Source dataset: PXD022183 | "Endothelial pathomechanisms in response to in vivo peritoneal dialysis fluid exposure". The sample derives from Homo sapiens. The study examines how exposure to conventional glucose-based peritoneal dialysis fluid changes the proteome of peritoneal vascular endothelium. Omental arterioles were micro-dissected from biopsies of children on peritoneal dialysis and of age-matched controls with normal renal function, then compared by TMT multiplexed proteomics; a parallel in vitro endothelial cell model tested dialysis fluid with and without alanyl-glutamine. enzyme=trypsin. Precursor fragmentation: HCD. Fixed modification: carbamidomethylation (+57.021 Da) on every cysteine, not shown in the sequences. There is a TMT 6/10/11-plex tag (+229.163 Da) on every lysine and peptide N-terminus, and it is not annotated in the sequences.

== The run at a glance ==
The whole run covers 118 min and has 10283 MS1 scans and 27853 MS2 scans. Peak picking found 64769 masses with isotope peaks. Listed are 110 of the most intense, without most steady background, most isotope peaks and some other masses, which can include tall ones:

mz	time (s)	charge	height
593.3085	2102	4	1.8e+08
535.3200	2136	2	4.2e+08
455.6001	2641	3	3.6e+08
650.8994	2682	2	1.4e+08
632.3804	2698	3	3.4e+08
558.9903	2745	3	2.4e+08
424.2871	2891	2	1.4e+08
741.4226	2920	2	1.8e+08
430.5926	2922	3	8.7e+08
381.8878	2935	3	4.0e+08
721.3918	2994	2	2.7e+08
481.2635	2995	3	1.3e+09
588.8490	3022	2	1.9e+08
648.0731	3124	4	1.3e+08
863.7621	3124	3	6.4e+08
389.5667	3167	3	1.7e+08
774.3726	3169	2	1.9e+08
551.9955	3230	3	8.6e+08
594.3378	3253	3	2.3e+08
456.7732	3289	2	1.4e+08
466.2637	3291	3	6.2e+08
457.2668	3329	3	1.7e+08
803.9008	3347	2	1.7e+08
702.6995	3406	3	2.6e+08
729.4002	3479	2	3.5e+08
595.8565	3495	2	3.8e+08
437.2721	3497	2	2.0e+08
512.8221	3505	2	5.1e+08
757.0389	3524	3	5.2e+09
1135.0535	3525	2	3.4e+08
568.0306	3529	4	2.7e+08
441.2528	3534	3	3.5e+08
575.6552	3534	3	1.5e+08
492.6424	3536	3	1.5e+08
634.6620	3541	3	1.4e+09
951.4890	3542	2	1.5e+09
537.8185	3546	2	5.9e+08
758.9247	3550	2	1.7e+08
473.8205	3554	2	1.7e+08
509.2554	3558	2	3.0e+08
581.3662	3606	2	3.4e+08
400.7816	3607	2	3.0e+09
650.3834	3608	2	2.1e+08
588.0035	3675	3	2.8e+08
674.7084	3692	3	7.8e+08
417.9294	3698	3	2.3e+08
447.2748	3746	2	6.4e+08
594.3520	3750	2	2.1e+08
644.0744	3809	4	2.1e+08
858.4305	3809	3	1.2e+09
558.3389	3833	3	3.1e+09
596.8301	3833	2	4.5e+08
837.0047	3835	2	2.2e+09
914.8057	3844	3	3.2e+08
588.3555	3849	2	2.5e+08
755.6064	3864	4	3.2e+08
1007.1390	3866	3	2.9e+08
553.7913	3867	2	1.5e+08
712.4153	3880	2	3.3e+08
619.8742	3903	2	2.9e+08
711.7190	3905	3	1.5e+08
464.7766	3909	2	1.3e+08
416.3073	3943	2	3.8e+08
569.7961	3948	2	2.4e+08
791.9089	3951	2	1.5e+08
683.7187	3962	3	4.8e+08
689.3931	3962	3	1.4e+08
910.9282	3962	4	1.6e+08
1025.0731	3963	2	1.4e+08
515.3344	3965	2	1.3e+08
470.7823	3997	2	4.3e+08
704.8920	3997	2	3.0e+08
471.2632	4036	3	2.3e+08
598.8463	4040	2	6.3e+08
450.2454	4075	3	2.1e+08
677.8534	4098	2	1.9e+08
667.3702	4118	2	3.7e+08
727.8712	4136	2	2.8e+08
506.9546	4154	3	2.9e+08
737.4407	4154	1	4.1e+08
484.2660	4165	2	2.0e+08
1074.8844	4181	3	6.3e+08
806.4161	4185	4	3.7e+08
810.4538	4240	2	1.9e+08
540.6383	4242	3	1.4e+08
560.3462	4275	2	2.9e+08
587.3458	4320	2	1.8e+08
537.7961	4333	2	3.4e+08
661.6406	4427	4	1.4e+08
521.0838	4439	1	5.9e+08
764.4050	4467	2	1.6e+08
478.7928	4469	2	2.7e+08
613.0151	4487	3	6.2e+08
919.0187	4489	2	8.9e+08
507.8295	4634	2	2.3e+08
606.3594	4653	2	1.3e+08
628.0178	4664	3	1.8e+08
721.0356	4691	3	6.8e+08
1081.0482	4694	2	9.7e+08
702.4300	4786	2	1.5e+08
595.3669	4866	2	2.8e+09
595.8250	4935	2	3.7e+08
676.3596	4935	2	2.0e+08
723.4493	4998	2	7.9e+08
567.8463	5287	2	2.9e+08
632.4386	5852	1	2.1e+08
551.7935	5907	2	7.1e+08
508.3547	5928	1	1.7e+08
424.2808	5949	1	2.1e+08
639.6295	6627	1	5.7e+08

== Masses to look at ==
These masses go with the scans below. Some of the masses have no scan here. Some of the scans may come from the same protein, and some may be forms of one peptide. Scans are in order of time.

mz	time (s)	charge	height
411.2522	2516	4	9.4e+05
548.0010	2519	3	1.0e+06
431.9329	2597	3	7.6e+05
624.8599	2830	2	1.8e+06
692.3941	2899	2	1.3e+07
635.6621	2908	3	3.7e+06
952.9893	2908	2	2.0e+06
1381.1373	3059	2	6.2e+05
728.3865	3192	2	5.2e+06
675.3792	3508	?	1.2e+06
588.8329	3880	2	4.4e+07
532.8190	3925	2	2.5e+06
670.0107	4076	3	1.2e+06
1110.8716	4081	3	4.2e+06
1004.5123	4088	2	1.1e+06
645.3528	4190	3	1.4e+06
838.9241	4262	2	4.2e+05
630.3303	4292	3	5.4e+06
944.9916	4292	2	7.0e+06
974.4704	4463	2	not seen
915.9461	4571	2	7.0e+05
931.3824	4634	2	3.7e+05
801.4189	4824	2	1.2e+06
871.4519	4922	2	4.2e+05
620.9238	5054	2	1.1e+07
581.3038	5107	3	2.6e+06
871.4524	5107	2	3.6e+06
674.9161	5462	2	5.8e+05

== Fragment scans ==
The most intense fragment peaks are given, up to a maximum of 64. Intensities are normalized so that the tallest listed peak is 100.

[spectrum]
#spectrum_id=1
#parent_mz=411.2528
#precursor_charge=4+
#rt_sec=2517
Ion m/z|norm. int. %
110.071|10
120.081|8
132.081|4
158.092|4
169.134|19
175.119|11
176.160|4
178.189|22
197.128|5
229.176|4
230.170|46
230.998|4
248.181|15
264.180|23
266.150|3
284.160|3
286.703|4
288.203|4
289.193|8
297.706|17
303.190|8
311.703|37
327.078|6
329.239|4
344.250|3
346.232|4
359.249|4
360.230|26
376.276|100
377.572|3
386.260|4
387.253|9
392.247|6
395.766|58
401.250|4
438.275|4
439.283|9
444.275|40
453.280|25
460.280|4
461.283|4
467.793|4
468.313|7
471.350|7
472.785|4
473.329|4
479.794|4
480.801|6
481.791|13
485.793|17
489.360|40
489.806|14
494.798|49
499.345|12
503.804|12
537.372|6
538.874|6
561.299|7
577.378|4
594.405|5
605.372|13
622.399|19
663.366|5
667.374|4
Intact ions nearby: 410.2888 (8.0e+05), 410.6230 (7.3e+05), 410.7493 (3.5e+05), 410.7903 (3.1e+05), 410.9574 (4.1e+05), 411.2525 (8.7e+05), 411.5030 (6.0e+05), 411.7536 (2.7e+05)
Best hit: RVHPVSTM[Oxidation]IK
Probability: 99%
From: L-lactate dehydrogenase A chain (LDHA, P00338)
Matched peaks:
mz,ion
376.28,y1
489.36,y2
622.40,b3
311.70,b3(2+)
360.23,b4(2+)
453.28,b6(2+)
503.80,b7(2+)
359.25,y1-NH3
471.35,y2-H2O
468.31,b2-NH3
605.37,b3-NH3
303.19,b3-NH3(2+)
401.25,b5-NH3(2+)
444.28,b6-H2O(2+)
494.80,b7-H2O(2+)
594.41,a3
169.13,internal PV-CO
197.13,internal PV
266.15,internal PVS-H2O
284.16,internal PVS
110.07,imm. H
230.17,cleaved tag

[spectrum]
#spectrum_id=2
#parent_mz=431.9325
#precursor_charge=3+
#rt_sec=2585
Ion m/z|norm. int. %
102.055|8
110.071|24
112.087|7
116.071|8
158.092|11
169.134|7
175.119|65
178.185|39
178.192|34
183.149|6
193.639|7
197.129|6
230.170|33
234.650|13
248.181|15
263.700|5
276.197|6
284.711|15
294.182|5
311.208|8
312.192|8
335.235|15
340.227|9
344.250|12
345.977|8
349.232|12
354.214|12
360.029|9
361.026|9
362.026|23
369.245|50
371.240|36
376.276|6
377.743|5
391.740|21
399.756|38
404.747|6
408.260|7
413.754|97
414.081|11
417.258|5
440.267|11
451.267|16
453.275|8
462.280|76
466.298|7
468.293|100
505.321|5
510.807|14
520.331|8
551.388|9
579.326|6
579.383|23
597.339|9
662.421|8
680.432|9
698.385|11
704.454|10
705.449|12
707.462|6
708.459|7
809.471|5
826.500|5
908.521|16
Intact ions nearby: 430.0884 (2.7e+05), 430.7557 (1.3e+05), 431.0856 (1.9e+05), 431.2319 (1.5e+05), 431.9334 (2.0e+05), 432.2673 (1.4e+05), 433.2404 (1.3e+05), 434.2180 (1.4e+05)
Best hit: RPLTEPPVR
Probability: 99%
From: UBX domain-containing protein 7 (UBXN7, O94888)
Matched peaks:
mz,ion
175.12,y1
371.24,y3
468.29,y4
234.65,y4(2+)
597.34,y5
698.39,y6
908.52,y8
193.64,b1(2+)
349.23,b4(2+)
826.50,b5
413.75,b5(2+)
462.28,b6(2+)
510.81,b7(2+)
158.09,y1-NH3
354.21,y3-NH3
451.27,y4-NH3
579.33,y5-H2O
466.30,b2-NH3
579.38,b3-NH3
680.43,b4-NH3
340.23,b4-H2O(2+)
809.47,b5-NH3
404.75,b5-H2O(2+)
453.28,b6-H2O(2+)
169.13,internal PV-CO
197.13,internal PV
294.18,internal PPV
312.19,internal PLT
102.06,imm. E
112.09,imm. R-NH3
230.17,cleaved tag

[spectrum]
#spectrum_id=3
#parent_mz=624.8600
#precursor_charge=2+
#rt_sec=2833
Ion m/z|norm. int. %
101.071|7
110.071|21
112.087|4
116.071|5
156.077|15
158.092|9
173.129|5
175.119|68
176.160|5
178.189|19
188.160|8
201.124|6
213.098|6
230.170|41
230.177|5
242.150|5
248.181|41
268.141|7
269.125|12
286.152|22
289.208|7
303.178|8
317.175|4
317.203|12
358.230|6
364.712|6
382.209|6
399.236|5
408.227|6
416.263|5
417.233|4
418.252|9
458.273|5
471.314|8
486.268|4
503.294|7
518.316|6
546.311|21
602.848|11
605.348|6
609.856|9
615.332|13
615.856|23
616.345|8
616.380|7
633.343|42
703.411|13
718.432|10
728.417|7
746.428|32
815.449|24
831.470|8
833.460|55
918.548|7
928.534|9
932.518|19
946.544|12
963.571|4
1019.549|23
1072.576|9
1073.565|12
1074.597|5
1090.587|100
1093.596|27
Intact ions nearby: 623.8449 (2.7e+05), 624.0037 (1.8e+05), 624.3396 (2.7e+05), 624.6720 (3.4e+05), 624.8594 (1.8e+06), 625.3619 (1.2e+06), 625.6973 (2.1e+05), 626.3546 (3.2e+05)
Best hit: STQSLSLQR
Probability: 99%
From: Uncharacterized protein C11orf96 (C11orf96, Q7Z7L8)
Matched peaks:
mz,ion
175.12,y1
303.18,y2
416.26,y3
503.29,y4
616.38,y5
703.41,y6
831.47,y7
932.52,y8
317.20,b1
418.25,b2
546.31,b3
633.34,b4
746.43,b5
833.46,b6
946.54,b7
1074.60,b8
158.09,y1-NH3
286.15,y2-NH3
399.24,y3-NH3
486.27,y4-NH3
615.33,b4-H2O
728.42,b5-H2O
815.45,b6-H2O
928.53,b7-H2O
289.21,a1
518.32,a3
605.35,a4
718.43,a5
918.55,a7
615.86,prec-H2O(2+)
616.35,prec-NH3(2+)
173.13,internal SL-CO
201.12,internal SL
242.15,internal LQ
101.07,imm. Q
112.09,imm. R-NH3
230.17,cleaved tag

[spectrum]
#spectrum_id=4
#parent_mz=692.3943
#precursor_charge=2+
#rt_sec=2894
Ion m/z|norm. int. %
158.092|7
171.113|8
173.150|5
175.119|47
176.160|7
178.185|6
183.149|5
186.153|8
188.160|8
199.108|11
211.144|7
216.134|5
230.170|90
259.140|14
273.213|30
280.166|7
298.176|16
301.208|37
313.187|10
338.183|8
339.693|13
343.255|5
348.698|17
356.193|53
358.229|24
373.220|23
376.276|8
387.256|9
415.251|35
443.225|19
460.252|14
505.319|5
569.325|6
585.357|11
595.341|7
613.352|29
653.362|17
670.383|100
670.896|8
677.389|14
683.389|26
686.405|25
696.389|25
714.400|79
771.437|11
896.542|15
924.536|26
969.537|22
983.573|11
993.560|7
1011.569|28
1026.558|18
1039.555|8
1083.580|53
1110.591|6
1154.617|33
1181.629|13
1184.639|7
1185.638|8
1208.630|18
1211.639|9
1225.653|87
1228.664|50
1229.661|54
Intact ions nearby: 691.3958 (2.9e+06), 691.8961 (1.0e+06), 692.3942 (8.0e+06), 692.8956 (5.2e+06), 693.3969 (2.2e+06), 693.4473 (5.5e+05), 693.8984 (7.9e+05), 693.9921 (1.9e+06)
Best hit: AGGPTTPLSPTR
Probability: 99%
From: Lamin-B1 (LMNB1, P20700)
Matched peaks:
mz,ion
175.12,y1
373.22,y3
460.25,y4
670.38,y6
771.44,y7
969.54,y9
1026.56,y10
1083.58,y11
301.21,b1
358.23,b2
415.25,b3
613.35,b5
714.40,b6
924.54,b8
1011.57,b9
158.09,y1-NH3
259.14,y2-NH3
356.19,y3-NH3
443.23,y4-NH3
653.36,y6-NH3
595.34,b5-H2O
696.39,b6-H2O
993.56,b9-H2O
273.21,a1
387.26,a3
585.36,a5
686.41,a6
896.54,a8
983.57,a9
683.39,prec-H2O(2+)
171.11,internal PT-CO
183.15,internal PL-CO
199.11,internal PT
211.14,internal PL
280.17,internal PLS-H2O
298.18,internal PLS
230.17,cleaved tag

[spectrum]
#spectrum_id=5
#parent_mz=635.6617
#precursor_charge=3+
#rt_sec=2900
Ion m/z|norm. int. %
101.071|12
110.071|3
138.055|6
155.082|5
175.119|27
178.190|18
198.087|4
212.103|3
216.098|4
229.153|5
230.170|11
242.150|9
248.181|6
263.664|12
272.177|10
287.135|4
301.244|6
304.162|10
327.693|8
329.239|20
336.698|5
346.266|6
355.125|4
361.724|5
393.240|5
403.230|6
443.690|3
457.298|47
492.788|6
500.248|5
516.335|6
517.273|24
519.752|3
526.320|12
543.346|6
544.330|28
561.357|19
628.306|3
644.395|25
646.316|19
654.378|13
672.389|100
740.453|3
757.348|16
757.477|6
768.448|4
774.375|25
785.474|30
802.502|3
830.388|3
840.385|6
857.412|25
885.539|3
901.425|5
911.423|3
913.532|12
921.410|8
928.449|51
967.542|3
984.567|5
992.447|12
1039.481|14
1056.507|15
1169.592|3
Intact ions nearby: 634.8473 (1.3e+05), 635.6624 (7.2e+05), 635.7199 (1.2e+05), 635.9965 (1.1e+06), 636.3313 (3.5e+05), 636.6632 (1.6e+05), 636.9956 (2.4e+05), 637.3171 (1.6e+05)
Best hit: VQSQLQAM[Oxidation]QENVER
Probability: 99%
From: Laminin subunit alpha-5 (LAMA5, O15230)
Matched peaks:
mz,ion
175.12,y1
304.16,y2
403.23,y3
517.27,y4
646.32,y5
774.38,y6
921.41,y7
992.45,y8
329.24,b1
457.30,b2
544.33,b3
672.39,b4
785.47,b5
913.53,b6
984.57,b7
287.14,y2-NH3
500.25,y4-NH3
628.31,y5-H2O
757.35,y6-NH3
857.41,y7-CH4SO
928.45,y8-CH4SO
1056.51,y9-CH4SO
1169.59,y10-CH4SO
526.32,b3-H2O
654.38,b4-H2O
768.45,b5-NH3
967.54,b7-NH3
301.24,a1
516.34,a3
644.40,a4
757.48,a5
885.54,a6
198.09,internal QS-H2O
216.10,internal QS
242.15,internal QL
101.07,imm. Q
230.17,cleaved tag

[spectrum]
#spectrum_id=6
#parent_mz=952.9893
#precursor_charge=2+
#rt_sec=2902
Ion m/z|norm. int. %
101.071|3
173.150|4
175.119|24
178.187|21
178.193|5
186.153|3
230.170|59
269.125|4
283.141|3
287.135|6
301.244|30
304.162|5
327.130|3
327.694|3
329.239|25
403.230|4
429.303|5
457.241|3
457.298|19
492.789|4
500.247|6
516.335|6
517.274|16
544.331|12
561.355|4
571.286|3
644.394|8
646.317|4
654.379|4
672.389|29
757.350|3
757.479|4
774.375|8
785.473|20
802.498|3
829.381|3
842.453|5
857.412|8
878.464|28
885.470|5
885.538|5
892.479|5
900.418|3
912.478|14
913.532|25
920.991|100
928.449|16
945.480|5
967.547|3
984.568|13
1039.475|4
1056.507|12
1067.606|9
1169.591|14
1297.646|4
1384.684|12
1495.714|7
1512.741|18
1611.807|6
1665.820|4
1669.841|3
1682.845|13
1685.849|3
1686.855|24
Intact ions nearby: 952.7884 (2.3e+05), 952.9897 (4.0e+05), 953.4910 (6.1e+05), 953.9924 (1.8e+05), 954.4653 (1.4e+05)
The same neutral mass as scan 5, at another charge and at about the same time. Recurring here: scan 5's b6, b7, y1, y2, y3, y4, y5 and y6.
Best hit: VQSQLQAM[Oxidation]QENVER
Probability: 99%
From: Laminin subunit alpha-5 (LAMA5, O15230)
Matched peaks:
mz,ion
175.12,y1
304.16,y2
403.23,y3
517.27,y4
646.32,y5
774.38,y6
329.24,b1
457.30,b2
544.33,b3
672.39,b4
785.47,b5
913.53,b6
984.57,b7
287.14,y2-NH3
500.25,y4-NH3
757.35,y6-NH3
857.41,y7-CH4SO
928.45,y8-CH4SO
1056.51,y9-CH4SO
1169.59,y10-CH4SO
1297.65,y11-CH4SO
1384.68,y12-CH4SO
1512.74,y13-CH4SO
654.38,b4-H2O
967.55,b7-NH3
1067.61,b8-CH4SO
301.24,a1
429.30,a2
516.34,a3
644.39,a4
757.48,a5
885.54,a6
920.99,prec-CH4SO(2+)
457.24,internal QSQL
101.07,imm. Q
230.17,cleaved tag

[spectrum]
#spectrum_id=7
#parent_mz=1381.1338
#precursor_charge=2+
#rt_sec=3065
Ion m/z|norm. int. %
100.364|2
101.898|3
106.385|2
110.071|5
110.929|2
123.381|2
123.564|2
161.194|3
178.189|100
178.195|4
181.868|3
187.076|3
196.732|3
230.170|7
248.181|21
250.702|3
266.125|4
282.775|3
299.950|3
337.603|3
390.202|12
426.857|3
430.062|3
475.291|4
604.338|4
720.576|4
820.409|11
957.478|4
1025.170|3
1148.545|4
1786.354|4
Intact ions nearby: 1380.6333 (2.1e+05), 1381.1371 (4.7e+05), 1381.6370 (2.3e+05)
Best hit: none found

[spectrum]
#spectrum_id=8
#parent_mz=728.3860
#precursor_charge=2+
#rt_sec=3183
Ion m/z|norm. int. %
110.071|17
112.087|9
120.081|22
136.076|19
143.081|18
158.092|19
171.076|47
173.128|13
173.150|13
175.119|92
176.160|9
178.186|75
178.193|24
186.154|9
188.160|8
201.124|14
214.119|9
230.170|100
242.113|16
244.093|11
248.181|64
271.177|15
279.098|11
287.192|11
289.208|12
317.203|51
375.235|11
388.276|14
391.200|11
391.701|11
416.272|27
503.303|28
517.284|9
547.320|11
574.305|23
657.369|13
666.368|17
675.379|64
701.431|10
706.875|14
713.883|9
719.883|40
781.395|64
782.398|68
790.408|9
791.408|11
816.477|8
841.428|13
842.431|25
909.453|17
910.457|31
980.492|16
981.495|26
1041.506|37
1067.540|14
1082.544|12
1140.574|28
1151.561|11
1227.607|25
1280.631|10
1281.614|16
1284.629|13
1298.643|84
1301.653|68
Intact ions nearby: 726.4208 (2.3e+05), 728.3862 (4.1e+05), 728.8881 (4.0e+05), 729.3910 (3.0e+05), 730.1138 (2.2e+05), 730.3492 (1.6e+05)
Best hit: SVSYDQATSLR
Probability: 99%
From: Carbonic anhydrase 2 (CA2, P00918)
Matched peaks:
mz,ion
175.12,y1
375.24,y3
547.32,y5
675.38,y6
790.41,y7
317.20,b1
416.27,b2
503.30,b3
666.37,b4
781.40,b5
909.45,b6
980.49,b7
158.09,y1-NH3
271.18,y2-NH3
657.37,y6-H2O
289.21,a1
388.28,a2
112.09,imm. R-NH3
136.08,imm. Y
230.17,cleaved tag

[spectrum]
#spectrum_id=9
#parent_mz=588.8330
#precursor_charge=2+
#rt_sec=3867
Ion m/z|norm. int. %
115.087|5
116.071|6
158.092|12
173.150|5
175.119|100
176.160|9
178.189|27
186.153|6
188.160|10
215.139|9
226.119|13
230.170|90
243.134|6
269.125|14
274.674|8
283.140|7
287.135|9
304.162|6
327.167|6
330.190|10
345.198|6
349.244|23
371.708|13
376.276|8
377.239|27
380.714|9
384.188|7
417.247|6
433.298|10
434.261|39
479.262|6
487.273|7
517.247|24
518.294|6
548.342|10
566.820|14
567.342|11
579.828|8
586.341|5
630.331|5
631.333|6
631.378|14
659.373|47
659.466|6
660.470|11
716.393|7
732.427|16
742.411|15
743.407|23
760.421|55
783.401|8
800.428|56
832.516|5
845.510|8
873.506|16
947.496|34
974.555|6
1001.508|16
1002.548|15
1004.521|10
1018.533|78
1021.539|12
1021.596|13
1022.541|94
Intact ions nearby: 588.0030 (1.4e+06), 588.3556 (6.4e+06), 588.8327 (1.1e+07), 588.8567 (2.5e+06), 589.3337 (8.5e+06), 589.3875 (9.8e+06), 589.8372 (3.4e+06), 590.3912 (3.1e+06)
Best hit: FGPQTLER
Probability: 99%
From: Laminin subunit alpha-5 (LAMA5, O15230)
Matched peaks:
mz,ion
175.12,y1
304.16,y2
417.25,y3
518.29,y4
743.41,y6
800.43,y7
377.24,b1
434.26,b2
659.37,b4
760.42,b5
873.51,b6
1002.55,b7
158.09,y1-NH3
287.14,y2-NH3
783.40,y7-NH3
742.41,b5-H2O
349.24,a1
631.38,a4
732.43,a5
845.51,a6
974.56,a7
579.83,prec-H2O(2+)
283.14,internal GPQ
327.17,internal PQT
384.19,internal GPQT
230.17,cleaved tag

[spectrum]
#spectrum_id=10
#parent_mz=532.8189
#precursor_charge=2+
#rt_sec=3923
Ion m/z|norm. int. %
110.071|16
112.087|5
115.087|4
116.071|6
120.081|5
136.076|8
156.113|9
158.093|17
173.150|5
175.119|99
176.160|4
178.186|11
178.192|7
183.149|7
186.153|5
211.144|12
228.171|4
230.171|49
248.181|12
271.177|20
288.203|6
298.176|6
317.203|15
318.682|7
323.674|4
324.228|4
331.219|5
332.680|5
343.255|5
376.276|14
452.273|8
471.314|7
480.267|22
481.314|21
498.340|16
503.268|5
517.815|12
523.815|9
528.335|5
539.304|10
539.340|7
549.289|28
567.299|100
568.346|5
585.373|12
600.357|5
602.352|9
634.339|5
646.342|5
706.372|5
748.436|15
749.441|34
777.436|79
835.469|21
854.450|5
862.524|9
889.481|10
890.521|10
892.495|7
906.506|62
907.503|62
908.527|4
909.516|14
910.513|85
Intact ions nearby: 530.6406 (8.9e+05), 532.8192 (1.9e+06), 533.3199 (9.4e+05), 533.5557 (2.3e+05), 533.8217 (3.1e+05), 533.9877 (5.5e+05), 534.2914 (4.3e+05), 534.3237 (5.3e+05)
Best hit: SYSPLLR
Probability: 95%
From: Laminin subunit alpha-5 (LAMA5, O15230)
Matched peaks:
mz,ion
175.12,y1
288.20,y2
498.34,y4
585.37,y5
748.44,y6
317.20,b1
480.27,b2
567.30,b3
777.44,b5
890.52,b6
158.09,y1-NH3
271.18,y2-NH3
481.31,y4-NH3
568.35,y5-NH3
549.29,b3-H2O
646.34,b4-H2O
452.27,a2
539.30,a3
749.44,a5
862.52,a6
523.82,prec-H2O(2+)
183.15,internal PL-CO
211.14,internal PL
298.18,internal SPL
324.23,internal PLL
112.09,imm. R-NH3
136.08,imm. Y
230.17,cleaved tag

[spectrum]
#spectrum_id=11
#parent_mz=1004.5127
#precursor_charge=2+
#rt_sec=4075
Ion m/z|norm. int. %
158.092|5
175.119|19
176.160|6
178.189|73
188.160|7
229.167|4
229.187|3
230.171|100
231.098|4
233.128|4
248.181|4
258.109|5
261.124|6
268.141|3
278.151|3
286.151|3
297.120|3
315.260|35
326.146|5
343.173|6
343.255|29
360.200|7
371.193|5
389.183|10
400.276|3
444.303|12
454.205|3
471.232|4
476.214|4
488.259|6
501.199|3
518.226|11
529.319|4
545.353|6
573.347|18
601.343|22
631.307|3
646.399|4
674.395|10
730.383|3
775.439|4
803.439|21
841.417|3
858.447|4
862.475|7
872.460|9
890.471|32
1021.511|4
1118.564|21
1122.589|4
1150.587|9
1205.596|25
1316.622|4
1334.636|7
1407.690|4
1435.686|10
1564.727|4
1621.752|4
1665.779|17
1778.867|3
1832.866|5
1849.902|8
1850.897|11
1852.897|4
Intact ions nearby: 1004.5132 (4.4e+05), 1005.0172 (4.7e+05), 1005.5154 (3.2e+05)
Best hit: ITETESPYQELQGQR
Probability: 99%
From: TYRO protein tyrosine kinase-binding protein (TYROBP, O43914)
Matched peaks:
mz,ion
175.12,y1
360.20,y3
488.26,y4
601.34,y5
730.38,y6
858.45,y7
1021.51,y8
1118.56,y9
1205.60,y10
1334.64,y11
1435.69,y12
1564.73,y13
1665.78,y14
343.26,b1
444.30,b2
573.35,b3
674.40,b4
803.44,b5
890.47,b6
1150.59,b8
1407.69,b10
158.09,y1-NH3
286.15,y2-NH3
343.17,y3-NH3
471.23,y4-NH3
841.42,y7-NH3
1316.62,y11-H2O
872.46,b6-H2O
315.26,a1
545.35,a3
646.40,a4
775.44,a5
862.48,a6
1122.59,a8
231.10,internal TE
233.13,internal PY-CO
258.11,internal QE
261.12,internal PY
371.19,internal QEL
389.18,internal PYQ
476.21,internal SPYQ
518.23,internal PYQE
631.31,internal PYQEL
230.17,cleaved tag

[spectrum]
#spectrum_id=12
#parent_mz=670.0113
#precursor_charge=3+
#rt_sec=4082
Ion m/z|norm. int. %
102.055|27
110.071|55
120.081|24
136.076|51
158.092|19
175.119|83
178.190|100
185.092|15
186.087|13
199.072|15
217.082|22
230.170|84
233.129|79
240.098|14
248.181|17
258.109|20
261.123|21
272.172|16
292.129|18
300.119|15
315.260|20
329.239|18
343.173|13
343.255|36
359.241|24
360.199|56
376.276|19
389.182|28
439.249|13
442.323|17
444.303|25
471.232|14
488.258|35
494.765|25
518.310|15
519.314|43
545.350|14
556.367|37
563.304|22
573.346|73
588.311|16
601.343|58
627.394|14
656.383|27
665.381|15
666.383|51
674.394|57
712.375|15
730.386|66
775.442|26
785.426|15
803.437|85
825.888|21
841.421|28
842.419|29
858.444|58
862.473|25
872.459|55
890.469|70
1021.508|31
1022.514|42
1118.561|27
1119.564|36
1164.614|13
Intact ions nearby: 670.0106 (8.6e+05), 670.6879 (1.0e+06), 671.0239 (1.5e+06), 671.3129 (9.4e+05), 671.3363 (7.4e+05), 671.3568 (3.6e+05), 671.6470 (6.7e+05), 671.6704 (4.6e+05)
Same neutral mass as scan 11, in a different charge state and at about the same time. Shared peaks include scan 11's y1, y3, y4, y5, y6, y7, y8 and y9.
Best hit: ITETESPYQELQGQR
Probability: 99%
From: TYRO protein tyrosine kinase-binding protein (TYROBP, O43914)
Matched peaks:
mz,ion
175.12,y1
360.20,y3
488.26,y4
601.34,y5
730.39,y6
858.44,y7
1021.51,y8
1118.56,y9
343.26,b1
444.30,b2
573.35,b3
674.39,b4
803.44,b5
890.47,b6
158.09,y1-NH3
343.17,y3-NH3
471.23,y4-NH3
712.38,y6-H2O
841.42,y7-NH3
656.38,b4-H2O
785.43,b5-H2O
872.46,b6-H2O
315.26,a1
545.35,a3
775.44,a5
862.47,a6
185.09,internal SP
186.09,internal QG
199.07,internal ES-H2O
217.08,internal ES
233.13,internal PY-CO
240.10,internal QE-H2O
258.11,internal QE
261.12,internal PY
292.13,internal YQ
389.18,internal PYQ
102.06,imm. E
136.08,imm. Y
230.17,cleaved tag
842.42,y7-NH3 13C
1119.56,y9 13C

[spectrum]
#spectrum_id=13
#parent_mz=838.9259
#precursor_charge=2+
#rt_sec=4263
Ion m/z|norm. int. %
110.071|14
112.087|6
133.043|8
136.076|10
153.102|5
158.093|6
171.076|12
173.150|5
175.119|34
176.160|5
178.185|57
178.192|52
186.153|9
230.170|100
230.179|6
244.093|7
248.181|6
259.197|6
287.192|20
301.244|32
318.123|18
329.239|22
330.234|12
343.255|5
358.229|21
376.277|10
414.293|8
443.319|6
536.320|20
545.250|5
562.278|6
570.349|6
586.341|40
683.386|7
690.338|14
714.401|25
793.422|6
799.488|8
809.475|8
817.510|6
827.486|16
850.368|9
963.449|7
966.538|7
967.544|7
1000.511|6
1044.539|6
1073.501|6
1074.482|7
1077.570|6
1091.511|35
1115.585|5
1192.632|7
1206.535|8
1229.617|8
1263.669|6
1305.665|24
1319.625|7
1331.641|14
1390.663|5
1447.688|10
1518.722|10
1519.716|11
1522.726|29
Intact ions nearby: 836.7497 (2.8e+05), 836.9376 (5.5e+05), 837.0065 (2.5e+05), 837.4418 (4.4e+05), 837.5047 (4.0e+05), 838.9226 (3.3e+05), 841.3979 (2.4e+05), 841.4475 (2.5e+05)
Best hit: GALDQLCGAGGLCR
Probability: 99%
From: Laminin subunit alpha-5 (LAMA5, O15230)
Matched peaks:
mz,ion
175.12,y1
562.28,y5
690.34,y7
850.37,y8
963.45,y9
1091.51,y10
1206.54,y11
1319.63,y12
1390.66,y13
287.19,b1
358.23,b2
586.34,b4
714.40,b5
827.49,b6
1044.54,b8
1115.59,b9
1229.62,b11
158.09,y1-NH3
318.12,y2-NH3
545.25,y5-NH3
1074.48,y10-NH3
809.48,b6-H2O
259.20,a1
330.23,a2
443.32,a3
799.49,a6
112.09,imm. R-NH3
133.04,imm. C(cam)
230.17,cleaved tag

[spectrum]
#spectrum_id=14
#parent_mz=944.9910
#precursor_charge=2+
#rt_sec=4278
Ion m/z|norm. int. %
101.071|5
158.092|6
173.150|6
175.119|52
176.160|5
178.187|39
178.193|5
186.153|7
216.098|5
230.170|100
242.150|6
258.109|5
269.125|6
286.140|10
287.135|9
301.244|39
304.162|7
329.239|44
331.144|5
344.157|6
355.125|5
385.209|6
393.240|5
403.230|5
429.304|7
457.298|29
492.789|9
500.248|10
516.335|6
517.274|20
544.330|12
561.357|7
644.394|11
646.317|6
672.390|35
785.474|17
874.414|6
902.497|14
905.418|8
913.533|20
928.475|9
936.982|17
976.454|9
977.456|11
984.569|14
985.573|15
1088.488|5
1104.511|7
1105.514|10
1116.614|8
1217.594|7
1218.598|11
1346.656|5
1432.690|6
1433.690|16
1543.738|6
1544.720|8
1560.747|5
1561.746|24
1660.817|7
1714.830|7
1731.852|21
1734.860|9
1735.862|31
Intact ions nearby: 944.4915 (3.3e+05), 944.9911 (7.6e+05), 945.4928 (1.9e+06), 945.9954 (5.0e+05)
Against scan 5, the neutral mass is about 16.00 Da lighter. Shared peaks include scan 5's b5, b6, b7, y1, y2, y3, y4 and y5. Moved by the same mass: scan 5's y7 to 905.42, y8 to 976.45.
Best hit: VQSQLQAMQENVER
Probability: 99%
From: Laminin subunit alpha-5 (LAMA5, O15230)
Matched peaks:
mz,ion
175.12,y1
304.16,y2
403.23,y3
517.27,y4
646.32,y5
905.42,y7
976.45,y8
1104.51,y9
1217.59,y10
1432.69,y12
1560.75,y13
329.24,b1
457.30,b2
544.33,b3
672.39,b4
785.47,b5
913.53,b6
984.57,b7
158.09,y1-NH3
287.14,y2-NH3
500.25,y4-NH3
301.24,a1
429.30,a2
516.34,a3
644.39,a4
216.10,internal QS
242.15,internal QL
258.11,internal QE
331.14,internal QAM
344.16,internal QSQ
101.07,imm. Q
230.17,cleaved tag
977.46,y8 13C
985.57,b7 13C

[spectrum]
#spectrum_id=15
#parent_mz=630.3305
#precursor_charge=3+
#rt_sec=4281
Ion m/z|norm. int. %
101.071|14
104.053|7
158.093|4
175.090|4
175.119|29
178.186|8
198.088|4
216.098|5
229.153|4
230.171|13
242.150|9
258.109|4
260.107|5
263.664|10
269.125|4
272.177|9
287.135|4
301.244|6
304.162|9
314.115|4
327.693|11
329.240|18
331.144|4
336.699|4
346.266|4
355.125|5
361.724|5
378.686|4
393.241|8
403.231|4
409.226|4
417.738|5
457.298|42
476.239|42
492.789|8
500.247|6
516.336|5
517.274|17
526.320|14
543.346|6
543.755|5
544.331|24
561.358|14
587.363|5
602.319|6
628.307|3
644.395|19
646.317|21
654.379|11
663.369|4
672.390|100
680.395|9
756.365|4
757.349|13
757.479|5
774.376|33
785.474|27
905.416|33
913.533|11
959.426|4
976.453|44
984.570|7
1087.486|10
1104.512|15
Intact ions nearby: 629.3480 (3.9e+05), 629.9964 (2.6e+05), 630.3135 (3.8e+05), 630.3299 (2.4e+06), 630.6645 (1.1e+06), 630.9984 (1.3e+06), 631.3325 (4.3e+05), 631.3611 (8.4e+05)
Same neutral mass as scan 14, in a different charge state and at about the same time. Shared peaks include scan 14's y1, y2, y3, y4, y5, y7, y8 and y9.
Best hit: VQSQLQAMQENVER
Probability: 99%
From: Laminin subunit alpha-5 (LAMA5, O15230)
Matched peaks:
mz,ion
175.12,y1
304.16,y2
403.23,y3
517.27,y4
646.32,y5
774.38,y6
905.42,y7
976.45,y8
1104.51,y9
329.24,b1
457.30,b2
544.33,b3
672.39,b4
785.47,b5
913.53,b6
984.57,b7
158.09,y1-NH3
287.14,y2-NH3
500.25,y4-NH3
628.31,y5-H2O
756.37,y6-H2O
757.35,y6-NH3
378.69,y6-H2O(2+)
959.43,y8-NH3
1087.49,y9-NH3
543.76,y9-H2O(2+)
526.32,b3-H2O
654.38,b4-H2O
301.24,a1
516.34,a3
644.40,a4
757.48,a5
198.09,internal QS-H2O
216.10,internal QS
242.15,internal QL
258.11,internal QE
260.11,internal MQ
331.14,internal QAM
101.07,imm. Q
104.05,imm. M
230.17,cleaved tag

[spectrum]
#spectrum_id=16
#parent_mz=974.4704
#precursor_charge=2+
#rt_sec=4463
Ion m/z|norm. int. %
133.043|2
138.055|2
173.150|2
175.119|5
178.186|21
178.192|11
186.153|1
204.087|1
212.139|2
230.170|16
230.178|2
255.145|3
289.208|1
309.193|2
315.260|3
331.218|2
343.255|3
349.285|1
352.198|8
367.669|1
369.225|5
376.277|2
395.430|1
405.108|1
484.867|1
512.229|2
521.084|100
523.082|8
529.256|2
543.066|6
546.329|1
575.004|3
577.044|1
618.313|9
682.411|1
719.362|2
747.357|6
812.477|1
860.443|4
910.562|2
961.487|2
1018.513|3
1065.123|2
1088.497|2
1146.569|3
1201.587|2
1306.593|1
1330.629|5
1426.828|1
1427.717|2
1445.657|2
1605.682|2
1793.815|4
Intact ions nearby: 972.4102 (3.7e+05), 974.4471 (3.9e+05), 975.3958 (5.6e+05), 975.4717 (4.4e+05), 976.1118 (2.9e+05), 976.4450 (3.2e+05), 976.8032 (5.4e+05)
Best hit: LCDELTGQCICPPR
Probability: 99%
From: Laminin subunit alpha-5 (LAMA5, O15230)
Matched peaks:
mz,ion
175.12,y1
369.23,y3
529.26,y4
1088.50,y9
1201.59,y10
1330.63,y11
1445.66,y12
1605.68,y13
343.26,b1
618.31,b3
747.36,b4
860.44,b5
961.49,b6
1018.51,b7
1146.57,b8
1306.59,b9
255.15,y2-NH3
352.20,y3-NH3
512.23,y4-NH3
315.26,a1
719.36,a4
405.11,internal CDE
133.04,imm. C(cam)
230.17,cleaved tag

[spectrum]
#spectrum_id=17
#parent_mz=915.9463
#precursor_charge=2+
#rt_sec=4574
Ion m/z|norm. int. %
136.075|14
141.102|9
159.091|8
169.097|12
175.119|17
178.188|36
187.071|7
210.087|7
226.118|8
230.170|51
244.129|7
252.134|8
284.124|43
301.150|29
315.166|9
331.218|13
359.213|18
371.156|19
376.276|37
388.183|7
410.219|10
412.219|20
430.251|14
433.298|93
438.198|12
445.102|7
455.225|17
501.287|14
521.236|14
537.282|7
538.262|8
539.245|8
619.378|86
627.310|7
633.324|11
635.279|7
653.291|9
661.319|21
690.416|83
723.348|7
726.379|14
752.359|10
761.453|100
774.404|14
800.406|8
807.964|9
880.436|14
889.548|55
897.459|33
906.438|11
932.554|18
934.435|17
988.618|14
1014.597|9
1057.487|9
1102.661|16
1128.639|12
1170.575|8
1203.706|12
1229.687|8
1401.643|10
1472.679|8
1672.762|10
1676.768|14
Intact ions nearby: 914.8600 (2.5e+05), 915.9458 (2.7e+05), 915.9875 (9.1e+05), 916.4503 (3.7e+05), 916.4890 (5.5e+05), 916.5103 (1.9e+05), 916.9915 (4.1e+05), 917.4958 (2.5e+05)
Best hit: EAACLCPPGWVGER
Probability: 99%
From: Neurogenic locus notch homolog protein 3 (NOTCH3, Q9UM47)
Matched peaks:
mz,ion
175.12,y1
800.41,y7
897.46,y8
1057.49,y9
1170.58,y10
1401.64,y12
1472.68,y13
359.21,b1
430.25,b2
501.29,b3
661.32,b4
774.40,b5
934.44,b6
880.44,y8-NH3
331.22,a1
633.32,a4
906.44,a6
159.09,imm. W
230.17,cleaved tag

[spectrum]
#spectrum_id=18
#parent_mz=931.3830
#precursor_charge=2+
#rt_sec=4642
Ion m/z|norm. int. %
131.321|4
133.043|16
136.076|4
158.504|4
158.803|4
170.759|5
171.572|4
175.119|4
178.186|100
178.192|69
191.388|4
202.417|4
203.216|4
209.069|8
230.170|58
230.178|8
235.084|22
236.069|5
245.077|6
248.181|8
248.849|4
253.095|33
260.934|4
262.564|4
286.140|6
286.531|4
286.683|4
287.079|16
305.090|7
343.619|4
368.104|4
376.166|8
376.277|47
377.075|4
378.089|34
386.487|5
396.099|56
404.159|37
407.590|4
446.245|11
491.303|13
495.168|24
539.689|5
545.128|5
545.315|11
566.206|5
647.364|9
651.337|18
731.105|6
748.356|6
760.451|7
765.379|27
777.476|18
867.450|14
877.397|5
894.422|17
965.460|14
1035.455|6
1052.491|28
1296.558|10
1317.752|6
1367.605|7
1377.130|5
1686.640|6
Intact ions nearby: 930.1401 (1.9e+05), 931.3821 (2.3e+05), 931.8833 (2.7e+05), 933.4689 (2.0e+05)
Best hit: unidentified

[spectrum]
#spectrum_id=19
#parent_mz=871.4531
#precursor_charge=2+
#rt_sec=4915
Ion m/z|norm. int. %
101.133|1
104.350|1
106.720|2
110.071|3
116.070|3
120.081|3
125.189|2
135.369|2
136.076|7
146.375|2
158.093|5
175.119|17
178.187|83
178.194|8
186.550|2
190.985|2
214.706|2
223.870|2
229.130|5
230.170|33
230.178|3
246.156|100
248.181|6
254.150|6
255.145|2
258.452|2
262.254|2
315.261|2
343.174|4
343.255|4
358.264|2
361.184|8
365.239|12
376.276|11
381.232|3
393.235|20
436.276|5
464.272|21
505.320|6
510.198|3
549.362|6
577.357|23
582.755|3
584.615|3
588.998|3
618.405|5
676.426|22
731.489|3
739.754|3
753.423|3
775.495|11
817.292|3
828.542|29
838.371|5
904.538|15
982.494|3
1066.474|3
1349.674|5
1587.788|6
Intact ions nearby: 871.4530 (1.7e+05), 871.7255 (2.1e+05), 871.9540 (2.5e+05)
Best hit: YALVVEYANEDAR
Probability: 99%
From: Laminin subunit alpha-5 (LAMA5, O15230)
Matched peaks:
mz,ion
175.12,y1
246.16,y2
361.18,y3
838.37,y7
1066.47,y9
1349.67,y12
393.24,b1
464.27,b2
577.36,b3
676.43,b4
775.50,b5
904.54,b6
158.09,y1-NH3
229.13,y2-NH3
343.17,y3-H2O
365.24,a1
436.28,a2
549.36,a3
136.08,imm. Y
230.17,cleaved tag

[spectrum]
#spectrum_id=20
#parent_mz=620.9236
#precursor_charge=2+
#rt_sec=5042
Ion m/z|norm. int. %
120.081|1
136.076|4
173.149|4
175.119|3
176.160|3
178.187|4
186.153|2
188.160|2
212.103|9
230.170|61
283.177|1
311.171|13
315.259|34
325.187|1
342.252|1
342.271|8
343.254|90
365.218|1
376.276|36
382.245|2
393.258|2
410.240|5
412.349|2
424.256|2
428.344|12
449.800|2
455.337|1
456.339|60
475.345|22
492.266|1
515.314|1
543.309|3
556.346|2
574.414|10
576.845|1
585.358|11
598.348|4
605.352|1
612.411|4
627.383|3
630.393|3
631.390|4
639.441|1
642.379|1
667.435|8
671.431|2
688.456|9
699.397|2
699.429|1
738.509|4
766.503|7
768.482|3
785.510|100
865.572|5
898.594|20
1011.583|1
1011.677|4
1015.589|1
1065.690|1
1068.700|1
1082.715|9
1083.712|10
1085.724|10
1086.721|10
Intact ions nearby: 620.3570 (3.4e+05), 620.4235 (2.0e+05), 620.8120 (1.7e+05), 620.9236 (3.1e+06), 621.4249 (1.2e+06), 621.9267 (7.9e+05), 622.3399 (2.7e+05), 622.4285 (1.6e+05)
Best hit: IIPNVVK
Probability: 99%
From: L-lactate dehydrogenase A chain (LDHA, P00338)
Matched peaks:
mz,ion
376.28,y1
475.35,y2
574.41,y3
688.46,y4
785.51,y5
393.26,y5(2+)
898.59,y6
449.80,y6(2+)
343.25,b1
456.34,b2
667.44,b4
766.50,b5
865.57,b6
671.43,y4-NH3
768.48,y5-NH3
315.26,a1
428.34,a2
639.44,a4
738.51,a5
612.41,prec-NH3(2+)
212.10,internal PN
311.17,internal PNV
325.19,internal IPN
410.24,internal PNVV
424.26,internal IPNV
230.17,cleaved tag

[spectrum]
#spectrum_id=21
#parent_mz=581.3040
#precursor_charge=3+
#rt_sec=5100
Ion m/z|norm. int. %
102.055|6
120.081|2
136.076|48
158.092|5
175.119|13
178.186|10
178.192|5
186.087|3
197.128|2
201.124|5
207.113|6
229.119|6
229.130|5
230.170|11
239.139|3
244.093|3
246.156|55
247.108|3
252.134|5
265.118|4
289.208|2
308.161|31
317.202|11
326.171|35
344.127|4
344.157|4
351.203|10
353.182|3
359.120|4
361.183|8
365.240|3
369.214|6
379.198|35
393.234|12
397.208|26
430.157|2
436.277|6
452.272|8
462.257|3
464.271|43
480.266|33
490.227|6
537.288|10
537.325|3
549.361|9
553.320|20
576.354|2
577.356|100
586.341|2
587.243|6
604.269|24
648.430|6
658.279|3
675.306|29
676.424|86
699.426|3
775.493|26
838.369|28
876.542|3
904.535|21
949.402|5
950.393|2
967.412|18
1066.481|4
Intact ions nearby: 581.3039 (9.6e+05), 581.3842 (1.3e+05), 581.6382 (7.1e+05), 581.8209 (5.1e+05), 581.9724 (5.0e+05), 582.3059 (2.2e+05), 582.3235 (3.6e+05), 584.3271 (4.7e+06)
Same neutral mass as scan 19, at another charge, but 3 min later. Shared peaks include scan 19's b4, b5, b6, y1, y2, y3, y7 and y9.
Best hit: YALVVEYANEDAR
Probability: 99%
From: Laminin subunit alpha-5 (LAMA5, O15230)
Matched peaks:
mz,ion
175.12,y1
246.16,y2
361.18,y3
490.23,y4
604.27,y5
675.31,y6
838.37,y7
967.41,y8
1066.48,y9
393.23,b1
464.27,b2
577.36,b3
676.42,b4
775.49,b5
904.54,b6
158.09,y1-NH3
229.13,y2-NH3
344.16,y3-NH3
587.24,y5-NH3
658.28,y6-NH3
949.40,y8-H2O
950.39,y8-NH3
365.24,a1
436.28,a2
549.36,a3
648.43,a4
876.54,a6
186.09,internal AN
201.12,internal VE-CO
229.12,internal VE
244.09,internal NE
359.12,internal NED
430.16,internal ANED
102.06,imm. E
136.08,imm. Y
230.17,cleaved tag

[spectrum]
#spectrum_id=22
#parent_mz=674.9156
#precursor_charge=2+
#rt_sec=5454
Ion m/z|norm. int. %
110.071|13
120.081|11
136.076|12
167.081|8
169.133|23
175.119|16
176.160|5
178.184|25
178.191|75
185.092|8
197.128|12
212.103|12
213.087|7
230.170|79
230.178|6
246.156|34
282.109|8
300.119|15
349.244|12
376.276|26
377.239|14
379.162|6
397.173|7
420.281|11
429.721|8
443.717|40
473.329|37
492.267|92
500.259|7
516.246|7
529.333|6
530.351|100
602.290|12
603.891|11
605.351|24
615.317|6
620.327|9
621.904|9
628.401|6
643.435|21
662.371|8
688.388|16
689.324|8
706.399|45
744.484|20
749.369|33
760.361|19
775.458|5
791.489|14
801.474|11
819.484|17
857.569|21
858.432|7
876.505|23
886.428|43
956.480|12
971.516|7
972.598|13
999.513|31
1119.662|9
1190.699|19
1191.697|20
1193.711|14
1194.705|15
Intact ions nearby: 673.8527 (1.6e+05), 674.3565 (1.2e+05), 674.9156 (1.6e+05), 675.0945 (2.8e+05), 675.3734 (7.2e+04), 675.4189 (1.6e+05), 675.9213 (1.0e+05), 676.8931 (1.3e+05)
Best hit: FDITIGPK
Probability: 99%
From: AP-3 complex subunit mu-1 (AP3M1, Q9Y2T2)
Matched peaks:
mz,ion
376.28,y1
473.33,y2
530.35,y3
643.44,y4
744.48,y5
857.57,y6
972.60,y7
377.24,b1
492.27,b2
605.35,b3
706.40,b4
819.48,b5
876.51,b6
420.28,y6-H2O(2+)
688.39,b4-H2O
801.47,b5-H2O
349.24,a1
791.49,a5
120.08,imm. F
230.17,cleaved tag
Likely co-fragmented peptide: FNEEHIPDSPFVVPVASPSGDAR (4+, m/z 674.84): y1 175.12, y2 246.16, y6 602.29, b3 620.33, y7 689.32, b4 749.37, y8 760.36, b5 886.43, y10 956.48, b6 999.51

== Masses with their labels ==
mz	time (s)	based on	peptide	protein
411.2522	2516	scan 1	RVHPVSTM[Oxidation]IK	LDHA
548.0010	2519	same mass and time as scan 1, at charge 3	RVHPVSTM[Oxidation]IK	LDHA
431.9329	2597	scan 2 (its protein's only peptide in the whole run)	RPLTEPPVR	UBXN7 (rests on one peptide)
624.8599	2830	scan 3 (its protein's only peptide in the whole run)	STQSLSLQR	C11orf96 (rests on one peptide)
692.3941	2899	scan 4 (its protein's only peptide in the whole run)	AGGPTTPLSPTR	LMNB1 (rests on one peptide)
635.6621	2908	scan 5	VQSQLQAM[Oxidation]QENVER	LAMA5
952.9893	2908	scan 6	VQSQLQAM[Oxidation]QENVER	LAMA5
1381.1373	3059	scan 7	unassigned	-
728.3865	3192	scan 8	SVSYDQATSLR	CA2
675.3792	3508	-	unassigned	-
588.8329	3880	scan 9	FGPQTLER	LAMA5
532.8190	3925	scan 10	SYSPLLR	LAMA5
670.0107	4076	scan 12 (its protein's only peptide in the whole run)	ITETESPYQELQGQR	TYROBP (rests on one peptide)
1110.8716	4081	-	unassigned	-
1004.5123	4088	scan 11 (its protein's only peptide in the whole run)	ITETESPYQELQGQR	TYROBP (rests on one peptide)
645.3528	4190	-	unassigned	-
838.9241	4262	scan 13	GALDQLCGAGGLCR	LAMA5
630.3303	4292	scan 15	VQSQLQAMQENVER	LAMA5
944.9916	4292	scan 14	VQSQLQAMQENVER	LAMA5
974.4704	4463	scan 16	LCDELTGQCICPPR	LAMA5
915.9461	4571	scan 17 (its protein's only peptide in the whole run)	EAACLCPPGWVGER	NOTCH3 (rests on one peptide)
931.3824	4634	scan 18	unassigned	-
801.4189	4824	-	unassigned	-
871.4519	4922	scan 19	YALVVEYANEDAR	LAMA5
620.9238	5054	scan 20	IIPNVVK	LDHA
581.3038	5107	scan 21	YALVVEYANEDAR	LAMA5
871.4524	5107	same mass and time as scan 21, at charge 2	YALVVEYANEDAR	LAMA5
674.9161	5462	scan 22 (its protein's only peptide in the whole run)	FDITIGPK	AP3M1 (rests on one peptide)

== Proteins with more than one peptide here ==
- Scans 1 and 20: 2 peptides of L-lactate dehydrogenase A chain (LDHA, P00338). These scans cover residues 120-126 and 269-278 of its 332 residues.
- Scans 5, 6, 9, 10, 13, 14, 15, 16, 19 and 21: 6 peptides of Laminin subunit alpha-5 (LAMA5, O15230). These scans cover residues 199-206, 245-251, 638-651, 1109-1121, 1490-1503 and 2646-2659 of its 3695 residues.